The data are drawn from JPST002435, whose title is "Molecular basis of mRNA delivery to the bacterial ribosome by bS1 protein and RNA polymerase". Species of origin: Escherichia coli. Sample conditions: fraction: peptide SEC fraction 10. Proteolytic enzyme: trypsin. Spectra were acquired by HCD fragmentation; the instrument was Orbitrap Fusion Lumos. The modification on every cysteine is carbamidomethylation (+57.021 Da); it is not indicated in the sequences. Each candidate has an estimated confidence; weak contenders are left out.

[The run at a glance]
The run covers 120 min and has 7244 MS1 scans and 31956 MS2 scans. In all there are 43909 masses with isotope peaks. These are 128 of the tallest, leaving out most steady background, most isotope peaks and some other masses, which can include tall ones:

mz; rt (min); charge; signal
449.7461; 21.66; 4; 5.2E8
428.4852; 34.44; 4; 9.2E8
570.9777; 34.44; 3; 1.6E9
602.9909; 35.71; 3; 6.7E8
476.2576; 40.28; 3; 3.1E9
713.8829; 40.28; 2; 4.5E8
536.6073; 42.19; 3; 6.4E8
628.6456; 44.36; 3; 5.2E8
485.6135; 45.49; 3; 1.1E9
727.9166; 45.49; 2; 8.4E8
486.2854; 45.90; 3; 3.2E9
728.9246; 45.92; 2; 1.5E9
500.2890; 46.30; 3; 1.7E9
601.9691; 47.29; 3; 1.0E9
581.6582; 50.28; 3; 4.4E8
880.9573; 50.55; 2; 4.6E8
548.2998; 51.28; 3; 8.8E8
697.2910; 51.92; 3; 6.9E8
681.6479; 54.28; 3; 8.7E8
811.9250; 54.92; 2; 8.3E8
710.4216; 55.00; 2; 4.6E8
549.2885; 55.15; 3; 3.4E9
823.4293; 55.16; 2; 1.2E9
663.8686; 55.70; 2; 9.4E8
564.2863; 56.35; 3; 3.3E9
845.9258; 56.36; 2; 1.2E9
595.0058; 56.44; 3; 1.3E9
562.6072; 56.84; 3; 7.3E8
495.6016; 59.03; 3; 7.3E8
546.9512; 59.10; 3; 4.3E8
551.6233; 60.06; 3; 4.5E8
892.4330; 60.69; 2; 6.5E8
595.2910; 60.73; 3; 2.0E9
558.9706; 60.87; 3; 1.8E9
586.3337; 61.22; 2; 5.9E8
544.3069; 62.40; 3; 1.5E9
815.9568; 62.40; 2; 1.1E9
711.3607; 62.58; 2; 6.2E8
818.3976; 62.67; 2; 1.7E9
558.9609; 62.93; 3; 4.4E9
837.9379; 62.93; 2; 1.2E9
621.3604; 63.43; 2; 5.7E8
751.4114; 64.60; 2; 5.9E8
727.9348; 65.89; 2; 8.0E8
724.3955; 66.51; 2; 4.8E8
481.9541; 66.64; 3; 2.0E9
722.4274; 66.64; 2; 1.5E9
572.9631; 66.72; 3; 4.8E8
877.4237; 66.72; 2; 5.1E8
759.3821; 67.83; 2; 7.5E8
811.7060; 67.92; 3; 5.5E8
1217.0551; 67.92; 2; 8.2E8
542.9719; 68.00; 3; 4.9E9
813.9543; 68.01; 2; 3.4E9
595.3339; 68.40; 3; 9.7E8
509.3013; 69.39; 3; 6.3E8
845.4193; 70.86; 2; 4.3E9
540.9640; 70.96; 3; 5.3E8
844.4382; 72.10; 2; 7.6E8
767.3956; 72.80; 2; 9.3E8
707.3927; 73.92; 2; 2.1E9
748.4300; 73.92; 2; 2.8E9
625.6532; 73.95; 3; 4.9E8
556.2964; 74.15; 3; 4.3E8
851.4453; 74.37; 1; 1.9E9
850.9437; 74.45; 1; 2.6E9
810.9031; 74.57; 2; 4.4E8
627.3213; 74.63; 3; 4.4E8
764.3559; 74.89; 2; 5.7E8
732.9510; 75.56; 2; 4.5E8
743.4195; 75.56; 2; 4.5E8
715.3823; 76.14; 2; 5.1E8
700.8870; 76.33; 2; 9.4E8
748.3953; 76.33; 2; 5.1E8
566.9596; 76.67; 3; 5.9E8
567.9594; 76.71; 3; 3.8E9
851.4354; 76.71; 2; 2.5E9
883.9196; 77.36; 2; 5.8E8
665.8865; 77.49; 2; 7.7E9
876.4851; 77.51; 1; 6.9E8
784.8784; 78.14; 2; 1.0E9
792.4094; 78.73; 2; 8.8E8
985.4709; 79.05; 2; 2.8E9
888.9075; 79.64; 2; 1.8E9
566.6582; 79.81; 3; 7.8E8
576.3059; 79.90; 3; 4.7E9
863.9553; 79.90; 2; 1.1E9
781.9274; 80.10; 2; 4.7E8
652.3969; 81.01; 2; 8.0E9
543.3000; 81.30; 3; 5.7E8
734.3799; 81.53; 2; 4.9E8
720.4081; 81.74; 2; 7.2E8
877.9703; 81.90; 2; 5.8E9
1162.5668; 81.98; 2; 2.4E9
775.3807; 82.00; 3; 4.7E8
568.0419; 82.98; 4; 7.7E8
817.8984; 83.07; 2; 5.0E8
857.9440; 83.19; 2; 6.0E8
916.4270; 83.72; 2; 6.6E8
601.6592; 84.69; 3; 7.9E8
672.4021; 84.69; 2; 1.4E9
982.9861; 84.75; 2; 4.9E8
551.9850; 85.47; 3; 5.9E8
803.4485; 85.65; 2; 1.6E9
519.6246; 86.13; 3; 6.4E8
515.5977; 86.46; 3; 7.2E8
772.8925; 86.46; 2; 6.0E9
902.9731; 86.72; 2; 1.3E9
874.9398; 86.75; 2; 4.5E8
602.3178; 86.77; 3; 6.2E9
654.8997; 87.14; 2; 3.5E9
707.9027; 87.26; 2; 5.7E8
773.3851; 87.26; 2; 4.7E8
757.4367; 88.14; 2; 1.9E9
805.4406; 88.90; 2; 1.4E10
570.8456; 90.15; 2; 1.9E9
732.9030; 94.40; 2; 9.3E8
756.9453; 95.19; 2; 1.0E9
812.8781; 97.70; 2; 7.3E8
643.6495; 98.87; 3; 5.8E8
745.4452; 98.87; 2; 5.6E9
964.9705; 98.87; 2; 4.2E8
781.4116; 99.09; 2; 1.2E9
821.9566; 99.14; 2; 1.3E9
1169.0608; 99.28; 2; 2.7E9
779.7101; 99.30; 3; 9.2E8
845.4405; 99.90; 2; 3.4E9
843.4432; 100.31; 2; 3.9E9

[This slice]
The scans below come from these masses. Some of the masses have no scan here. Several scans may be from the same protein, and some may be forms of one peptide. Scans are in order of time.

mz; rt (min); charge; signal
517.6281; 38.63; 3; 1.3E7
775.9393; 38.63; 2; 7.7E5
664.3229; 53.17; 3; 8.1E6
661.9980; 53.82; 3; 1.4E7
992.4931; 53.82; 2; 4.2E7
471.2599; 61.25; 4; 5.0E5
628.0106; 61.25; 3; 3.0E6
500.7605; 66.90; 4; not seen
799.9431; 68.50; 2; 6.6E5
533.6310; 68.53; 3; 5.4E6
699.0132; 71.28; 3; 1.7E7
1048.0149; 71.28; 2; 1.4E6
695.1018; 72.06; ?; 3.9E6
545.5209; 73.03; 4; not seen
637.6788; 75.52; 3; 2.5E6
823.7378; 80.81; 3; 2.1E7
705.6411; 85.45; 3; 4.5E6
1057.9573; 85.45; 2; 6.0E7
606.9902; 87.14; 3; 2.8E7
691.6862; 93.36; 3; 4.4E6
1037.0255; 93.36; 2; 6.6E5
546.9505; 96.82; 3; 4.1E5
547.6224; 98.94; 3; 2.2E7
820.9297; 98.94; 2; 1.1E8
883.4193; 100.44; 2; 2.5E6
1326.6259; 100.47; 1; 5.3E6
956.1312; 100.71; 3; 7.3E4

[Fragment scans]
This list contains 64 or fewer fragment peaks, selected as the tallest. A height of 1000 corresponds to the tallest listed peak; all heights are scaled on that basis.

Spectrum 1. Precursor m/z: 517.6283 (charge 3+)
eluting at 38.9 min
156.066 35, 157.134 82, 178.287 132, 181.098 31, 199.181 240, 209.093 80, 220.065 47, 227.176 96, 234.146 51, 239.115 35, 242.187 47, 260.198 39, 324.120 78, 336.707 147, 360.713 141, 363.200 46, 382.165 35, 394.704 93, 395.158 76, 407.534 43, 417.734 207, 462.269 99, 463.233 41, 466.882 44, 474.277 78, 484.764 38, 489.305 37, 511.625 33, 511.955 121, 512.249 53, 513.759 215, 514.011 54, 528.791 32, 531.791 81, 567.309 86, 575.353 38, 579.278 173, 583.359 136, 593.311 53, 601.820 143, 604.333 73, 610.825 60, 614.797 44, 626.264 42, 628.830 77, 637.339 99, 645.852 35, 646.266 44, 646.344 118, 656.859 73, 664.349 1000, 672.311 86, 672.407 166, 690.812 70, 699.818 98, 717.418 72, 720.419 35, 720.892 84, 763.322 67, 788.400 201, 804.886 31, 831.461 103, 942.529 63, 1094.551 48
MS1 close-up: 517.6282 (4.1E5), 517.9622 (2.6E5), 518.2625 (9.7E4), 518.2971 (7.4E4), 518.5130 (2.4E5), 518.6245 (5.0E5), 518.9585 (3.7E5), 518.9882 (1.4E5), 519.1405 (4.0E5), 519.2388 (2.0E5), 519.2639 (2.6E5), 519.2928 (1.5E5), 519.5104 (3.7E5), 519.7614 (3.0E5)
Identified fragments:
ion	m/z
y2	260.198
y5	489.305
y6	604.333
y7	717.418
y8	831.461
y9^2	484.764
b5	583.359
b6	720.419
b6^2	360.713
b7^2	417.734
b8^2	474.277
b9^2	531.791
b10^2	567.309
b11^2	610.825
b12^2	646.344
y2-H2O	242.187
b11-H2O^2	601.820
b12-H2O^2	637.339
precursor-H2O^3	511.625
precursor-NH3^3	511.955
Proposed peptide: RLLAEHNLDASAIK
Chance of being right: 99%
From: Dihydrolipoyllysine-residue succinyltransferase component of 2-oxoglutarate dehydrogenase complex (sucB, P0AFG7)

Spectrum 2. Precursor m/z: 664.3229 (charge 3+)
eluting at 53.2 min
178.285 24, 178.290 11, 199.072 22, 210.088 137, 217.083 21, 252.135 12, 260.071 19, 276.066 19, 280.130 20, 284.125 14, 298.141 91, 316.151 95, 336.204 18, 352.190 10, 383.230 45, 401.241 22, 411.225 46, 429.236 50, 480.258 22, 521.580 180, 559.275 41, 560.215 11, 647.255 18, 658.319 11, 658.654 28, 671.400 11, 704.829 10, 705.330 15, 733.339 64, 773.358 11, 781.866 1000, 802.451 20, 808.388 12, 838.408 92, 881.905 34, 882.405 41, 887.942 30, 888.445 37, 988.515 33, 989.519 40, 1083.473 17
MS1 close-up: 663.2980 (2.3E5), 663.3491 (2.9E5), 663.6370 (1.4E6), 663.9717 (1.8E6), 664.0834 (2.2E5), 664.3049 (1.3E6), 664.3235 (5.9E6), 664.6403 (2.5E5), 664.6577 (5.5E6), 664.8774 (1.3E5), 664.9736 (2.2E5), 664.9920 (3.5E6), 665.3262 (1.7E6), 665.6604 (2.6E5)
Identified fragments:
ion	m/z
y4	480.258
y13^2	704.829
y14^2	733.339
y15^2	781.866
y16^2	838.408
y16^3	559.275
y17^2	887.942
b2	217.083
b3	316.151
b4	429.236
y15-NH3^2	773.358
b2-H2O	199.072
b4-H2O	411.225
a4	401.241
precursor-H2O^3	658.319
precursor-NH3^3	658.654
y13^2+i	705.330
y17^2+i	888.445
Proposed peptide: ESVLPGGAIEGDRDDYAAR
Chance of being right: 90%
From: Aerobic glycerol-3-phosphate dehydrogenase (glpD, P13035)

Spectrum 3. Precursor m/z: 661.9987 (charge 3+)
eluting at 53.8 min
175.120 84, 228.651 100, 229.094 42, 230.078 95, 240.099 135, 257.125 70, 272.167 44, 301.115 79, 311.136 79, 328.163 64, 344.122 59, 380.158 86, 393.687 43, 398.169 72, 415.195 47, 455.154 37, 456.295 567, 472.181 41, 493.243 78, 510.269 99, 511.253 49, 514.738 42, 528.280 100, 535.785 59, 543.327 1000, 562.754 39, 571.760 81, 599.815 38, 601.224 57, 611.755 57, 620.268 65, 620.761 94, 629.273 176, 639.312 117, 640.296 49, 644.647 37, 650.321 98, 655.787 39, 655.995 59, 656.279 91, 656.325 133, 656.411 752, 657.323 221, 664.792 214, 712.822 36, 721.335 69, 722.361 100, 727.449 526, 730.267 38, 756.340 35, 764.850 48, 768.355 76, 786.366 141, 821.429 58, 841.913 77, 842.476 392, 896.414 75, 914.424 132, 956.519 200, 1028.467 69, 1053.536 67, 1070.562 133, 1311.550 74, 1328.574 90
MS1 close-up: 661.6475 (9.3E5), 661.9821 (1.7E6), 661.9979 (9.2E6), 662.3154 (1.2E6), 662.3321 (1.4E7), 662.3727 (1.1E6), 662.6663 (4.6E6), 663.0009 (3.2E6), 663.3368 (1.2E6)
Identified fragments:
ion	m/z
y1	175.120
y4	456.295
y4^2	228.651
y5	543.327
y5^2	272.167
y6	656.411
y7	727.449
y8	842.476
y9	956.519
y10	1070.562
y10^2	535.785
y11^2	599.815
b2	257.125
b3	328.163
b4	415.195
b5	528.280
b6	657.323
b7	786.366
b8	914.424
b9	1028.467
b12	1328.574
y10-NH3	1053.536
b2-NH3	240.099
b3-NH3	311.136
b4-NH3	398.169
b5-H2O	510.269
b5-NH3	511.253
b6-H2O	639.312
b6-NH3	640.296
b7-H2O	768.355
b8-H2O	896.414
b12-NH3	1311.550
precursor-H2O^3	655.995
precursor-NH3^3	656.325
int NN	229.094
int ND	230.078
int NDA	301.115
int NND	344.122
int QNND	472.181
Proposed peptide: QQASLEEQNNDALSPAIR
Chance of being right: 99%
From: Dihydrolipoyllysine-residue succinyltransferase component of 2-oxoglutarate dehydrogenase complex (sucB, P0AFG7)

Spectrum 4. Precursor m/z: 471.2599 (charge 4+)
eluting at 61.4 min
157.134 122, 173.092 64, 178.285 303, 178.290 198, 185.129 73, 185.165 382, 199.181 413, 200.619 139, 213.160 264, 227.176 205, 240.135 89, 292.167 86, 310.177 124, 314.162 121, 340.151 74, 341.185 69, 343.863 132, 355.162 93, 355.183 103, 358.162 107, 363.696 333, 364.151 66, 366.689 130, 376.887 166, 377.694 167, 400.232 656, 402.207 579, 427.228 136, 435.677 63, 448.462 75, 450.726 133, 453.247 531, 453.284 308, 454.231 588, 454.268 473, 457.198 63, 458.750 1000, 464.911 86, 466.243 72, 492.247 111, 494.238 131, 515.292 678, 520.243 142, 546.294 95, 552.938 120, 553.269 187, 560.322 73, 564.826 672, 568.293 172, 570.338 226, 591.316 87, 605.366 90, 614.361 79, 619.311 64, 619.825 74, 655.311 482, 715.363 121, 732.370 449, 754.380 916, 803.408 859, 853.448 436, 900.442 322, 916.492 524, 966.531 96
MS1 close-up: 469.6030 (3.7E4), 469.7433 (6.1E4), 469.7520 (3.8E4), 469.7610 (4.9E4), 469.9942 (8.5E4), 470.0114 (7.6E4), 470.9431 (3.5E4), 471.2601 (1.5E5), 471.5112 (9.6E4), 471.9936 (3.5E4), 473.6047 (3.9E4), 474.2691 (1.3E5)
Identified fragments:
ion	m/z
y2	310.177
y4	560.322
y6	732.370
y6^2	366.689
y7	803.408
y7^2	402.207
y8	916.492
y8^2	458.750
y9^2	515.292
y9^3	343.863
y10^2	564.826
y10^3	376.887
y11^2	614.361
b2	292.167
b4	492.247
b5	655.311
b6	754.380
b6^2	377.694
b7	853.448
b7^2	427.228
b8	966.531
int LA-CO	157.134
int LA	185.129
int VI-CO	185.165
int IL-CO	199.181
int VI	213.160
int IL	227.176
int AEY	364.151
Proposed peptide: YKAEYVVILAGDHIYK
Chance of being right: 99%
From: Glucose-1-phosphate adenylyltransferase (glgC, P0A6V3)

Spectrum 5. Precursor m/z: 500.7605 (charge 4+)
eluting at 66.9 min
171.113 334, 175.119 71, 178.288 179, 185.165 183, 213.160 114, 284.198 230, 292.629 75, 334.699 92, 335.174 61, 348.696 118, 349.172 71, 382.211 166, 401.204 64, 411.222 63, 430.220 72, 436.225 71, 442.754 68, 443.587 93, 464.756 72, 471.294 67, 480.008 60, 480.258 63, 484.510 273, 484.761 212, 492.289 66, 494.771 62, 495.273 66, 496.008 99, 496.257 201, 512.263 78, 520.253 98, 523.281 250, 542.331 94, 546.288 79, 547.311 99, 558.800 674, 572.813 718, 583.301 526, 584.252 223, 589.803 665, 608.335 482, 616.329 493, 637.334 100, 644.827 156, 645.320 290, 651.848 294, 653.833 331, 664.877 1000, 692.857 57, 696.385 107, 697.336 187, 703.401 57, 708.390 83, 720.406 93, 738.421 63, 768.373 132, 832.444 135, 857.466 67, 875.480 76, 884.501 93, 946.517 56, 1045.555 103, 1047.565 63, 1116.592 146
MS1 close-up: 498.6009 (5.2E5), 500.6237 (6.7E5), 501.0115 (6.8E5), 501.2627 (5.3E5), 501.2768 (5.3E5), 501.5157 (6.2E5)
Identified fragments:
ion	m/z
y1	175.119
y4	547.311
y5	703.401
y8^2	494.771
y10	1116.592
y10^2	558.800
b7-H2O	608.335
precursor-H2O^4	496.008
precursor-NH3^4	496.257
y8^2+i	495.273
Proposed peptide: TGKPANGWAGAMPGRM[+15.9949]KPR selected as M+1
Chance of being right: 50%
Runners-up: TGKPANGWAGAM[+15.9949]PGRMKPR selected as M+1 (prob. 5%)
From: Terminase large subunit-like endonuclease domain-containing protein (Z1359, Q8X4H6), if the peptide is right

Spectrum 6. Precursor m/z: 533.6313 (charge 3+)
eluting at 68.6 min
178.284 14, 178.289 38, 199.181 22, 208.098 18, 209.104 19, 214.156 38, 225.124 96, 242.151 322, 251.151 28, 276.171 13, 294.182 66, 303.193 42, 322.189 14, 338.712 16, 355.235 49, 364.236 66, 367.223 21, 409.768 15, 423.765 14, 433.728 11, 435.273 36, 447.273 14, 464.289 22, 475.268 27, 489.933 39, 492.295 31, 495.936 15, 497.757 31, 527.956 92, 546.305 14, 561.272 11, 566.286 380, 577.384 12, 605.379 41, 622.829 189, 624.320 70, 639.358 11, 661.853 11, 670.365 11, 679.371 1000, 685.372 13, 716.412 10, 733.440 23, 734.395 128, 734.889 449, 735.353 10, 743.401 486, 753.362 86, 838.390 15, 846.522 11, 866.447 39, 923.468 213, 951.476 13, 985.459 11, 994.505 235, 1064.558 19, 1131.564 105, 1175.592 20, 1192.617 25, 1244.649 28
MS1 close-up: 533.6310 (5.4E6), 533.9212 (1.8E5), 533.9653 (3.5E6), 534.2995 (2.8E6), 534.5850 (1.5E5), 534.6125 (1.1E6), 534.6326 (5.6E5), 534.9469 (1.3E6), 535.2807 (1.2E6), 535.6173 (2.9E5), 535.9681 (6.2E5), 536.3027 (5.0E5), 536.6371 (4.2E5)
Identified fragments:
ion	m/z
y2	294.182
y4	464.289
y5	624.320
y6	753.362
y7	866.447
y7^2	433.728
y8	923.468
y9	994.505
y9^2	497.757
y10	1131.564
y10^2	566.286
y11	1244.649
y11^2	622.829
y12^2	679.371
y13^2	743.401
y13^3	495.936
b2	242.151
b3	355.235
b5	605.379
b5^2	303.193
b6^2	338.712
b7	733.440
b7^2	367.223
b8	846.522
b8^2	423.765
b11	1192.617
y2-H2O	276.171
y6-H2O	735.353
y12-H2O^2	670.365
y13-H2O^2	734.395
y13-NH3^2	734.889
b2-NH3	225.124
b7-NH3	716.412
b11-NH3	1175.592
a2	214.156
a5	577.384
precursor-NH3^3	527.956
int HA	209.104
int IH	251.151
int IHA	322.189
int IIH	364.236
int IIHA	435.273
int QIIH	492.295
Proposed peptide: IQIIHAGLECGLFK
Chance of being right: 99%
From: Cytosol non-specific dipeptidase (pepD, P15288)

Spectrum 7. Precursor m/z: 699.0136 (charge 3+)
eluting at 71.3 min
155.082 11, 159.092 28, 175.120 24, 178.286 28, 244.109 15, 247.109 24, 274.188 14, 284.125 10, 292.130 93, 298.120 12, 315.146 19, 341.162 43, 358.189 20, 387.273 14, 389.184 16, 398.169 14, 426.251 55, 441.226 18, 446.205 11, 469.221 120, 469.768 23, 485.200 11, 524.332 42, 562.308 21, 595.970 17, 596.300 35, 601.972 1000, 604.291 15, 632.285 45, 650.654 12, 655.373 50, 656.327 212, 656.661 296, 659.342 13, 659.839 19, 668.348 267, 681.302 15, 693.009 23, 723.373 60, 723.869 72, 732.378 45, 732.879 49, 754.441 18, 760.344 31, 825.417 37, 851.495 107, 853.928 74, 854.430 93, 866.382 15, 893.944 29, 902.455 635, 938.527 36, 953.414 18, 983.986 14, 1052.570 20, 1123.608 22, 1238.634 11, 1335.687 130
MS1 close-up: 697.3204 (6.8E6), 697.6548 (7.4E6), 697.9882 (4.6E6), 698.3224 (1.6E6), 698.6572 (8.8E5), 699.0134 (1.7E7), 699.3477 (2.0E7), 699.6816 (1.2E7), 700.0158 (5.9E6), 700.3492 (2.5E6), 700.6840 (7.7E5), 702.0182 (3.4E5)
Identified fragments:
ion	m/z
y1	175.120
y2	274.188
y3	387.273
y4	524.332
y5	655.373
y6	754.441
y7	851.495
y7^2	426.251
y8	938.527
y8^2	469.768
y9	1052.570
y10	1123.608
y10^2	562.308
y11	1238.634
y12	1335.687
y12^2	668.348
y13^2	732.378
y14^2	825.417
y15^2	853.928
y16^2	902.455
y16^3	601.972
y17^2	983.986
y17^3	656.327
b3	292.130
b4	389.184
b5	446.205
b6	632.285
b7	760.344
y12-H2O^2	659.342
y12-NH3^2	659.839
y13-H2O^2	723.373
y13-NH3^2	723.869
y16-NH3^2	893.944
a6	604.291
precursor-H2O^3	693.009
int PG	155.082
int GW	244.109
int PDA	284.125
int WQ	315.146
int PGW	341.162
int PDAN	398.169
int PGWQ	469.221
int PDANS	485.200
int PGWQPD	681.302
imm(W)	159.092
y17^3+i	656.661
y13^2+i	732.879
y15^2+i	854.430
Proposed peptide: GAYPGWQPDANSPVMHLVR
Chance of being right: 99%
From: Cytosol non-specific dipeptidase (pepD, P15288)

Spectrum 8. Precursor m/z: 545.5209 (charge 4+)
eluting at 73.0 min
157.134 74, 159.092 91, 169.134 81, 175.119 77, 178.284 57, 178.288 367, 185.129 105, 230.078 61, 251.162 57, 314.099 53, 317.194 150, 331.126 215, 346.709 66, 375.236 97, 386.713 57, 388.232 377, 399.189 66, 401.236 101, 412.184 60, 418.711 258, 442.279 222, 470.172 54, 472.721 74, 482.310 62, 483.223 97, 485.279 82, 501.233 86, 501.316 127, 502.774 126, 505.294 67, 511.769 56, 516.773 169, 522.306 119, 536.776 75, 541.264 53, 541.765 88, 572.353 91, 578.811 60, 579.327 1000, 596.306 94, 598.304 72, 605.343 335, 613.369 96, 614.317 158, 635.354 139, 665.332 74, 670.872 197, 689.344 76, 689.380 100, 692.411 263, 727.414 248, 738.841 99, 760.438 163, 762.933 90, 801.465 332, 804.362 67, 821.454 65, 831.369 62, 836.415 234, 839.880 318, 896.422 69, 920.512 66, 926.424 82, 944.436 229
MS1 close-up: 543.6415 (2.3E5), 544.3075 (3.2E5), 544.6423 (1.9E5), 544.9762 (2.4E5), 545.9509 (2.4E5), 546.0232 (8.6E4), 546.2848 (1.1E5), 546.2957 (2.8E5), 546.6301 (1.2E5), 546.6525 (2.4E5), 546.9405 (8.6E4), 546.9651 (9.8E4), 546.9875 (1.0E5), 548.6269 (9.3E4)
Identified fragments:
ion	m/z
y1	175.119
y3	317.194
y4	388.232
y5	501.316
y5^2	251.162
y6	572.353
b13^2	738.841
b14^2	804.362
b15^2	839.880
b16^2	896.422
b15-NH3^2	831.369
precursor-NH3^4	541.264
imm(W)	159.092
Proposed peptide: WSLVGEHNMHN[+0.9840]GLMAIAAAR
Chance of being right: 70%
Runners-up: WSLVGEHN[+0.9840]MHNGLMAIAAAR (prob. 15%)
From: UDP-N-acetylmuramate--L-alanyl-gamma-D-glutamyl-meso-2,6-diaminoheptandioate ligase (mpl, P37773)

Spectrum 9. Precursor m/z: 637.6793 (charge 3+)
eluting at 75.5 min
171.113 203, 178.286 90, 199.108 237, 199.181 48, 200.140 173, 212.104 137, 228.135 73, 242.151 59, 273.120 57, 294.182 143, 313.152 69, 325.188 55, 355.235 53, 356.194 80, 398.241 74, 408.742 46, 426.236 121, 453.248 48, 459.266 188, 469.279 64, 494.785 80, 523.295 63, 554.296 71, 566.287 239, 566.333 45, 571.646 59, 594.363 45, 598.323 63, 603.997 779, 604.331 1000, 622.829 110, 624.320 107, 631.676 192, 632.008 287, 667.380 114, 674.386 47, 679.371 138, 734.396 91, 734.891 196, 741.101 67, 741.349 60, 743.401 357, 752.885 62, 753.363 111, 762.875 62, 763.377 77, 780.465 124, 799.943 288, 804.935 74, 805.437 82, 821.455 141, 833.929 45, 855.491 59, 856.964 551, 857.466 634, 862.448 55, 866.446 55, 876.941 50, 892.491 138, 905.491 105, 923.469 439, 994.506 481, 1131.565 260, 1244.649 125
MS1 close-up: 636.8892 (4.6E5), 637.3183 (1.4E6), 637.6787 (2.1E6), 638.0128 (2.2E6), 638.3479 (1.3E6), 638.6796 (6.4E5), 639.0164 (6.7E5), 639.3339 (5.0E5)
Against scan 6, the neutral mass is about 312.14 Da heavier. The peaks in common include scan 6's y8, y9, y10, y10^2, y11, y11^2, y12^2 and y13^2. Moved by the same mass, divided by the ion's charge: that scan's b2 to 554.296 (b5 here), b3 to 667.380 (b6 here), b5^2 to 459.266 (b8^2 here), b6^2 to 494.785 (b9^2 here), b7^2 to 523.295 (b10^2 here).
Identified fragments:
ion	m/z
y2	294.182
y5	624.320
y6	753.363
y7	866.446
y8	923.469
y9	994.506
y10	1131.565
y10^2	566.287
y11	1244.649
y11^2	622.829
y12^2	679.371
y13^2	743.401
y14^2	799.943
y15^2	856.964
y15^3	571.646
y16^2	905.491
y16^3	603.997
b2	199.108
b3	313.152
b4	426.236
b5	554.296
b6	667.380
b7	780.465
b8^2	459.266
b9^2	494.785
b10^2	523.295
b14^2	752.885
y13-H2O^2	734.396
y13-NH3^2	734.891
a2	171.113
a4	398.241
precursor-H2O^3	631.676
precursor-NH3^3	632.008
int NI-CO	200.140
int PN	212.104
int NI	228.135
int IQ	242.151
int PNI	325.188
int IQI	355.235
int NIQ	356.194
int PNIQ	453.248
int NIQI	469.279
int PNIQI	566.333
y16^3+i	604.331
y15^2+i	857.466
Proposed peptide: TPNIQIIHAGLECGLFK
Chance of being right: 99%
From: Cytosol non-specific dipeptidase (pepD, P15288)

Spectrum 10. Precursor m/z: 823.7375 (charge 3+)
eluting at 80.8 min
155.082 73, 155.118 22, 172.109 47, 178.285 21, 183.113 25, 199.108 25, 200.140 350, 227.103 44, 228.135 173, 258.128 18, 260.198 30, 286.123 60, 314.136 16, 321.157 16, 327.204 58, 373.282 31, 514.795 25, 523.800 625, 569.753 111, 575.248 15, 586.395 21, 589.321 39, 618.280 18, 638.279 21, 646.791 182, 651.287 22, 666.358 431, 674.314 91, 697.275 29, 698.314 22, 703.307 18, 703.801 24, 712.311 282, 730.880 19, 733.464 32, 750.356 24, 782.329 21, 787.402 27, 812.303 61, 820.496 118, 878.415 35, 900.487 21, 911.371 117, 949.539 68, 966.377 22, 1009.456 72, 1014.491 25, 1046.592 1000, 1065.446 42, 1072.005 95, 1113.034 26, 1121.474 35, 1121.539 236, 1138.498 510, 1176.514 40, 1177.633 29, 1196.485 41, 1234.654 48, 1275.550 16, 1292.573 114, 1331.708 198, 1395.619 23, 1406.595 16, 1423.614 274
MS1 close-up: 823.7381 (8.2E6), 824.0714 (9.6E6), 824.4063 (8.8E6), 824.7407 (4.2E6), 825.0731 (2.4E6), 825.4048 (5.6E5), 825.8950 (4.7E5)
Identified fragments:
ion	m/z
y2	260.198
y3	373.282
y5	586.395
y6	733.464
y7	820.496
y8	949.539
y9	1046.592
y9^2	523.800
y10	1177.633
y10^2	589.321
y11	1234.654
y12	1331.708
y12^2	666.358
y13^2	730.880
y18^2	1014.491
y19^2	1072.005
y20^2	1121.539
b2	228.135
b3	327.204
b7	750.356
b8	878.415
b9	1009.456
b10	1138.498
b10^2	569.753
b11^2	618.280
b12	1292.573
b12^2	646.791
b13	1423.614
b13^2	712.311
y9-H2O^2	514.795
y14-H2O^2	787.402
y20-NH3^2	1113.034
b10-NH3	1121.474
b12-NH3	1275.550
b12-NH3^2	638.279
b13-NH3	1406.595
b13-H2O^2	703.307
b13-NH3^2	703.801
a2	200.140
a13	1395.619
int PG	155.082
int EP-CO	199.108
int EP	227.103
int PGM	286.123
int PES	314.136
int PESFN	575.248
int PESFNV	674.314
Proposed peptide: NIVDGNHQMEPGMPESFNVLLK
Chance of being right: 99%
From: DNA-directed RNA polymerase subunit beta (rpoB, P0A8V4)

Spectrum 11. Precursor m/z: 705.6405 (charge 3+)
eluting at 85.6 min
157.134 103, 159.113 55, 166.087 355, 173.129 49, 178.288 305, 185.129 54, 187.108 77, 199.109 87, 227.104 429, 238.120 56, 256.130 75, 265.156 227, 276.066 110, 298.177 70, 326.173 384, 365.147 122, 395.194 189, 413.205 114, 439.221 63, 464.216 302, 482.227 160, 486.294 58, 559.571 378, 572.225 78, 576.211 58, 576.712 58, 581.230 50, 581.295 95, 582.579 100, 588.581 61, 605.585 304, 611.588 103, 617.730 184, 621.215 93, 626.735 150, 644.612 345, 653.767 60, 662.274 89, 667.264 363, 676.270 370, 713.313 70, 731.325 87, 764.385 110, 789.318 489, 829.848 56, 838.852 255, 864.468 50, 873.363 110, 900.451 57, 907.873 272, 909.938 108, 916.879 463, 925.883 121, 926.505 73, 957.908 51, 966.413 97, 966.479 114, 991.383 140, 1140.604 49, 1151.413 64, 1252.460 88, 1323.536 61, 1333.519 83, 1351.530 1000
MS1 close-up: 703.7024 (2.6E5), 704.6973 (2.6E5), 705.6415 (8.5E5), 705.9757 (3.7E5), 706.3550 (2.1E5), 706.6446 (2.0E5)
Identified fragments:
ion	m/z
y1	166.087
y2	265.156
y4	439.221
y7	764.385
b2	276.066
b5	621.215
b8	991.383
b9	1151.413
b9^2	576.211
b10	1252.460
b10^2	626.735
b11	1351.530
b11^2	676.270
b13^2	789.318
b14^2	838.852
b16^2	925.883
b10-H2O^2	617.730
b11-H2O	1333.519
b11-H2O^2	667.264
b14-H2O^2	829.848
b15-H2O^2	873.363
b16-H2O^2	916.879
b17-H2O^2	966.413
a11	1323.536
int VS-CO	159.113
int VS	187.108
int PE-CO	199.109
int PE	227.104
int TVP	298.177
int VPE	326.173
int PEVS	413.205
int PCICTV	731.325
b9^2+i	576.712
Proposed peptide: DCGCKPCICTVPEVSSVF
Chance of being right: 99%

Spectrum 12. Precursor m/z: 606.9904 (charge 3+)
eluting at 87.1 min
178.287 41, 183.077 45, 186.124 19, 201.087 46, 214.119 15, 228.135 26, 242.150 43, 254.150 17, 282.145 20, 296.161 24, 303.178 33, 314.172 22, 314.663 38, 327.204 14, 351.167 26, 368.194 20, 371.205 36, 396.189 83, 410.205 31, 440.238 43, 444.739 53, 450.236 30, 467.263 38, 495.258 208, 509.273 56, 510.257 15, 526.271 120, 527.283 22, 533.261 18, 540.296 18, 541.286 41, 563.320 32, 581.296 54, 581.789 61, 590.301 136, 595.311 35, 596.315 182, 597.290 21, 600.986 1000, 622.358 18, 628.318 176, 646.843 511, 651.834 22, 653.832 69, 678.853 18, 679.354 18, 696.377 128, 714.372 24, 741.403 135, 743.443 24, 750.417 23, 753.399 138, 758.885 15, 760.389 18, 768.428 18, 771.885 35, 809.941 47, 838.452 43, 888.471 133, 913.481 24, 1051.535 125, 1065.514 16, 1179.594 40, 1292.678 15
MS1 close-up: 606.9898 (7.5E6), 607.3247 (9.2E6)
Identified fragments: -
Proposed peptide: unknown

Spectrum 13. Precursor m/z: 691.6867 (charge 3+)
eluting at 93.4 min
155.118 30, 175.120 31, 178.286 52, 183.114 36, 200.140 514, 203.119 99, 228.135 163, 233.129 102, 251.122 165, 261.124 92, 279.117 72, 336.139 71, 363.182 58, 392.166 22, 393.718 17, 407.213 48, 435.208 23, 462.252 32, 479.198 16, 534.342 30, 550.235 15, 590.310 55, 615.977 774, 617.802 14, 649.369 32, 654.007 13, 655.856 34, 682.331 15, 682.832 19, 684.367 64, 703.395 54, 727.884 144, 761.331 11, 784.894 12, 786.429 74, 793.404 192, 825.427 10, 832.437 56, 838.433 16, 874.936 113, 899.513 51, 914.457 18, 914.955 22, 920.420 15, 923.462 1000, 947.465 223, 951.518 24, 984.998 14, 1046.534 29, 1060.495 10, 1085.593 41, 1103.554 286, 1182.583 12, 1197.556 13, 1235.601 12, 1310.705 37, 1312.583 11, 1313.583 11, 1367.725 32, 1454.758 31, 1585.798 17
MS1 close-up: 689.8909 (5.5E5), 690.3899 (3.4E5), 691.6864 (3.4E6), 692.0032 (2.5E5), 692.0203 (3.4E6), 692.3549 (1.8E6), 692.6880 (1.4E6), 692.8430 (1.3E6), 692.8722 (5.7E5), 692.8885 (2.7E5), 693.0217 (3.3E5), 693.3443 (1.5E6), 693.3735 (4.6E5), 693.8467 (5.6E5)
Identified fragments:
ion	m/z
y1	175.120
y4	534.342
y5	649.369
y6	786.429
y6^2	393.718
y7	899.513
y8	1085.593
y10	1310.705
y10^2	655.856
y11	1367.725
y11^2	684.367
y12	1454.758
y12^2	727.884
y13	1585.798
y13^2	793.404
y14^2	874.936
y15^2	923.462
y15^3	615.977
b2	228.135
y13-NH3^2	784.894
y15-H2O^2	914.457
y15-NH3^2	914.955
a2	200.140
int PY-CO	233.129
int PY	261.124
int PYM	392.166
int PYMS	479.198
Proposed peptide: NIPYMSGPQWLHDFVLR
Chance of being right: 99%
From: UDP-N-acetylmuramate--L-alanyl-gamma-D-glutamyl-meso-2,6-diaminoheptandioate ligase (mpl, P37773)

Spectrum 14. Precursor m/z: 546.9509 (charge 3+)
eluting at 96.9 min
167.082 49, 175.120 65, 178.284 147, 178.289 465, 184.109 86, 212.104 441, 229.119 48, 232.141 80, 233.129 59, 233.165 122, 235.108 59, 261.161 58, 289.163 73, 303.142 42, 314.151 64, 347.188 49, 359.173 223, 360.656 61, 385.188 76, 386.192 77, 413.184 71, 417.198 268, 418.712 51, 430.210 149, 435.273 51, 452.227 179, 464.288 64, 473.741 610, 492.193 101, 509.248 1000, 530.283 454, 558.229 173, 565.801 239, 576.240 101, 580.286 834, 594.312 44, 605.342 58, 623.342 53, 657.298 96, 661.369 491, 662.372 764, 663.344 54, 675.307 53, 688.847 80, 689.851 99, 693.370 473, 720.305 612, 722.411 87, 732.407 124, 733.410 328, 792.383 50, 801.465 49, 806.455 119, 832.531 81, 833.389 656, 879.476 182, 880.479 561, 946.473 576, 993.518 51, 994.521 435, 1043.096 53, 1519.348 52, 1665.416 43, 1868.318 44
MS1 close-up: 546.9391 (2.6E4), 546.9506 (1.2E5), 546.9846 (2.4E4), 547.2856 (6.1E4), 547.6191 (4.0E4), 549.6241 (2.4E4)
Identified fragments:
ion	m/z
y1	175.120
y2	232.141
y3	289.163
y4	452.227
y5	509.248
y6	580.286
y7	693.370
y7^2	347.188
y8	806.455
b7	720.305
b8	833.389
b9	946.473
b3-CH4SO	212.104
b5-H2O	492.193
Proposed peptide: M[+15.9949]GAYAID[-18.0106]LLLAGYGGR
Chance of being right: 65%
From: ATP-dependent 6-phosphofructokinase isozyme 1 (pfkA, P0A797), if the peptide is right

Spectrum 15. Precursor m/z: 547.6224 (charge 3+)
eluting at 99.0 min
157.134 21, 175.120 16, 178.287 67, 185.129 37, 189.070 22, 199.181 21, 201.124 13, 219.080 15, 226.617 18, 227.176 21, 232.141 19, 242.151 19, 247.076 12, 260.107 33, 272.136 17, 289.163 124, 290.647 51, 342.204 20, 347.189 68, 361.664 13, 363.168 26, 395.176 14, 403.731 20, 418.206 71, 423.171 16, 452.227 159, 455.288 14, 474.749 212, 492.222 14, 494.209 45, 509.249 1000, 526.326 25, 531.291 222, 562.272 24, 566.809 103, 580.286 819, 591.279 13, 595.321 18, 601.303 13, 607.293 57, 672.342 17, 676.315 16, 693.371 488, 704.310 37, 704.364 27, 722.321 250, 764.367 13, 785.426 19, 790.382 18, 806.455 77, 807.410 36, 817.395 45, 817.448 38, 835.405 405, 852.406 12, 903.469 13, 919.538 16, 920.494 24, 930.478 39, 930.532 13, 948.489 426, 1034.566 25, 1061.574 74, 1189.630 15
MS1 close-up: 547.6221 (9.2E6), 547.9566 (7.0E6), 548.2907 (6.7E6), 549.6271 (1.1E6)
Identified fragments:
ion	m/z
y1	175.120
y2	232.141
y3	289.163
y4	452.227
y4^2	226.617
y5	509.249
y6	580.286
y6^2	290.647
y7	693.371
y7^2	347.189
y8	806.455
y8^2	403.731
y9	919.538
y10	1034.566
b2	189.070
b3	260.107
b4	423.171
b5	494.209
b6	607.293
b7	722.321
b8	835.405
b9	948.489
b10	1061.574
b12	1189.630
y3-NH3	272.136
y5-NH3	492.222
b7-H2O	704.310
b8-H2O	817.395
b9-H2O	930.478
a4	395.176
a8	807.410
a9	920.494
int AI-CO	157.134
int AI	185.129
int LL-CO	199.181
int LL	227.176
int LAG	242.151
int IDL	342.204
int GAYA	363.168
int IDLL	455.288
Proposed peptide: MGAYAIDLLLAGYGGR
Chance of being right: 99%
From: ATP-dependent 6-phosphofructokinase isozyme 1 (pfkA, P0A797)

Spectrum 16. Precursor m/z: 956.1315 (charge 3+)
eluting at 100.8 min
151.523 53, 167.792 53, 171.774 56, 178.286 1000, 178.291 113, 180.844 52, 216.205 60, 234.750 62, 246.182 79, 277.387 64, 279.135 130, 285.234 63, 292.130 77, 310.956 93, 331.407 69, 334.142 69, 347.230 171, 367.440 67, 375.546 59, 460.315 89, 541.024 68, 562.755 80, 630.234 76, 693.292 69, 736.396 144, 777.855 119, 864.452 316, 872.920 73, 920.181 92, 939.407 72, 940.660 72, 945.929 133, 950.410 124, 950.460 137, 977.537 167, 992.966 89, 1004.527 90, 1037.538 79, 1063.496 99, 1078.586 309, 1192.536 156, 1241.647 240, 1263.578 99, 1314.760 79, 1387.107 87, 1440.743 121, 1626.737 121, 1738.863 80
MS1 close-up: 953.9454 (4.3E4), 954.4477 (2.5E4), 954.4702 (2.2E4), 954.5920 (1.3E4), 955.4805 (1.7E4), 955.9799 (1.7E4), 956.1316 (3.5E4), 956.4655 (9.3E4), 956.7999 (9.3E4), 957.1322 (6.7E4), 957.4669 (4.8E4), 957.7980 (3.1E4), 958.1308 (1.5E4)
Identified fragments:
ion	m/z
y2	246.182
y3	347.230
y4	460.315
y6	736.396
y7	864.452
y8	977.537
y9	1078.586
y10	1241.647
y13	1440.743
b3	334.142
b6	693.292
b8	950.410
b9	1063.496
b10	1192.536
b11	1263.578
precursor-NH3^3	950.460
int AYG	292.130
Proposed peptide: FGEMEVWALEAYGAAYTLQEM[+15.9949]LTVK
Chance of being right: 99%
From: DNA-directed RNA polymerase subunit beta (rpoB, P0A8V4)

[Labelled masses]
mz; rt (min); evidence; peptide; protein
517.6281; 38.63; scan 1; RLLAEHNLDASAIK; sucB
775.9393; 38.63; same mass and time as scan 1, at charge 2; RLLAEHNLDASAIK; sucB
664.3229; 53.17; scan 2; ESVLPGGAIEGDRDDYAAR; glpD
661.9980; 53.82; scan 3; QQASLEEQNNDALSPAIR; sucB
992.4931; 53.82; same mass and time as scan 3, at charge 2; QQASLEEQNNDALSPAIR; sucB
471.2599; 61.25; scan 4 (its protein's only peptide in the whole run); YKAEYVVILAGDHIYK; glgC (rests on one peptide)
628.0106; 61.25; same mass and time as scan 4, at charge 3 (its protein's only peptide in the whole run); YKAEYVVILAGDHIYK; glgC (rests on one peptide)
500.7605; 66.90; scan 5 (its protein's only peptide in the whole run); TGKPANGWAGAMPGRM[+15.9949]KPR selected as M+1 (uncertain); Terminase large subunit-like endonuclease domain-containing protein (Q8X4H6), if the peptide is right (rests on one peptide)
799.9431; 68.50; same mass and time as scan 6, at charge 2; IQIIHAGLECGLFK; pepD
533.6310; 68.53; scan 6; IQIIHAGLECGLFK; pepD
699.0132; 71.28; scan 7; GAYPGWQPDANSPVMHLVR; pepD
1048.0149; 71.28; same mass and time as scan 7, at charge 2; GAYPGWQPDANSPVMHLVR; pepD
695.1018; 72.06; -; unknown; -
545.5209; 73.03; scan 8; WSLVGEHNMHN[+0.9840]GLMAIAAAR (site uncertain); mpl
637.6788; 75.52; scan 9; TPNIQIIHAGLECGLFK; pepD
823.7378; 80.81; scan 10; NIVDGNHQMEPGMPESFNVLLK; rpoB
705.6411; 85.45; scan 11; DCGCKPCICTVPEVSSVF; -
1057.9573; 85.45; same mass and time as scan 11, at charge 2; DCGCKPCICTVPEVSSVF; -
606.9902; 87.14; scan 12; unknown; -
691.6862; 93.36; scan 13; NIPYMSGPQWLHDFVLR; mpl
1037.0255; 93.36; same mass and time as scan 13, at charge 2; NIPYMSGPQWLHDFVLR; mpl
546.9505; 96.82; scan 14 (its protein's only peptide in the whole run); M[+15.9949]GAYAID[-18.0106]LLLAGYGGR (uncertain); pfkA, if the peptide is right (rests on one peptide)
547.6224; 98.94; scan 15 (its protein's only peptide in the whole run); MGAYAIDLLLAGYGGR; pfkA (rests on one peptide)
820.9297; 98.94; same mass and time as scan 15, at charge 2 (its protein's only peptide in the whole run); MGAYAIDLLLAGYGGR; pfkA (rests on one peptide)
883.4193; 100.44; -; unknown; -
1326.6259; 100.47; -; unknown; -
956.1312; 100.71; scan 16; FGEMEVWALEAYGAAYTLQEM[+15.9949]LTVK; rpoB

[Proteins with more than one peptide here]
- Scans 1 and 3: 2 peptides of Dihydrolipoyllysine-residue succinyltransferase component of 2-oxoglutarate dehydrogenase complex (sucB, P0AFG7). These scans cover residues 102-133 of its 405 residues.
- Scans 6, 7 and 9: 3 peptides of Cytosol non-specific dipeptidase (pepD, P15288). These scans cover residues 394-412 and 422-438 of its 485 residues.
- Scans 8 and 13: 2 peptides of UDP-N-acetylmuramate--L-alanyl-gamma-D-glutamyl-meso-2,6-diaminoheptandioate ligase (mpl, P37773). These scans cover residues 85-101 and 273-292 of its 457 residues.
- Scans 10 and 16: 2 peptides of DNA-directed RNA polymerase subunit beta (rpoB, P0A8V4). These scans cover residues 1270-1294 and 1307-1328 of its 1342 residues.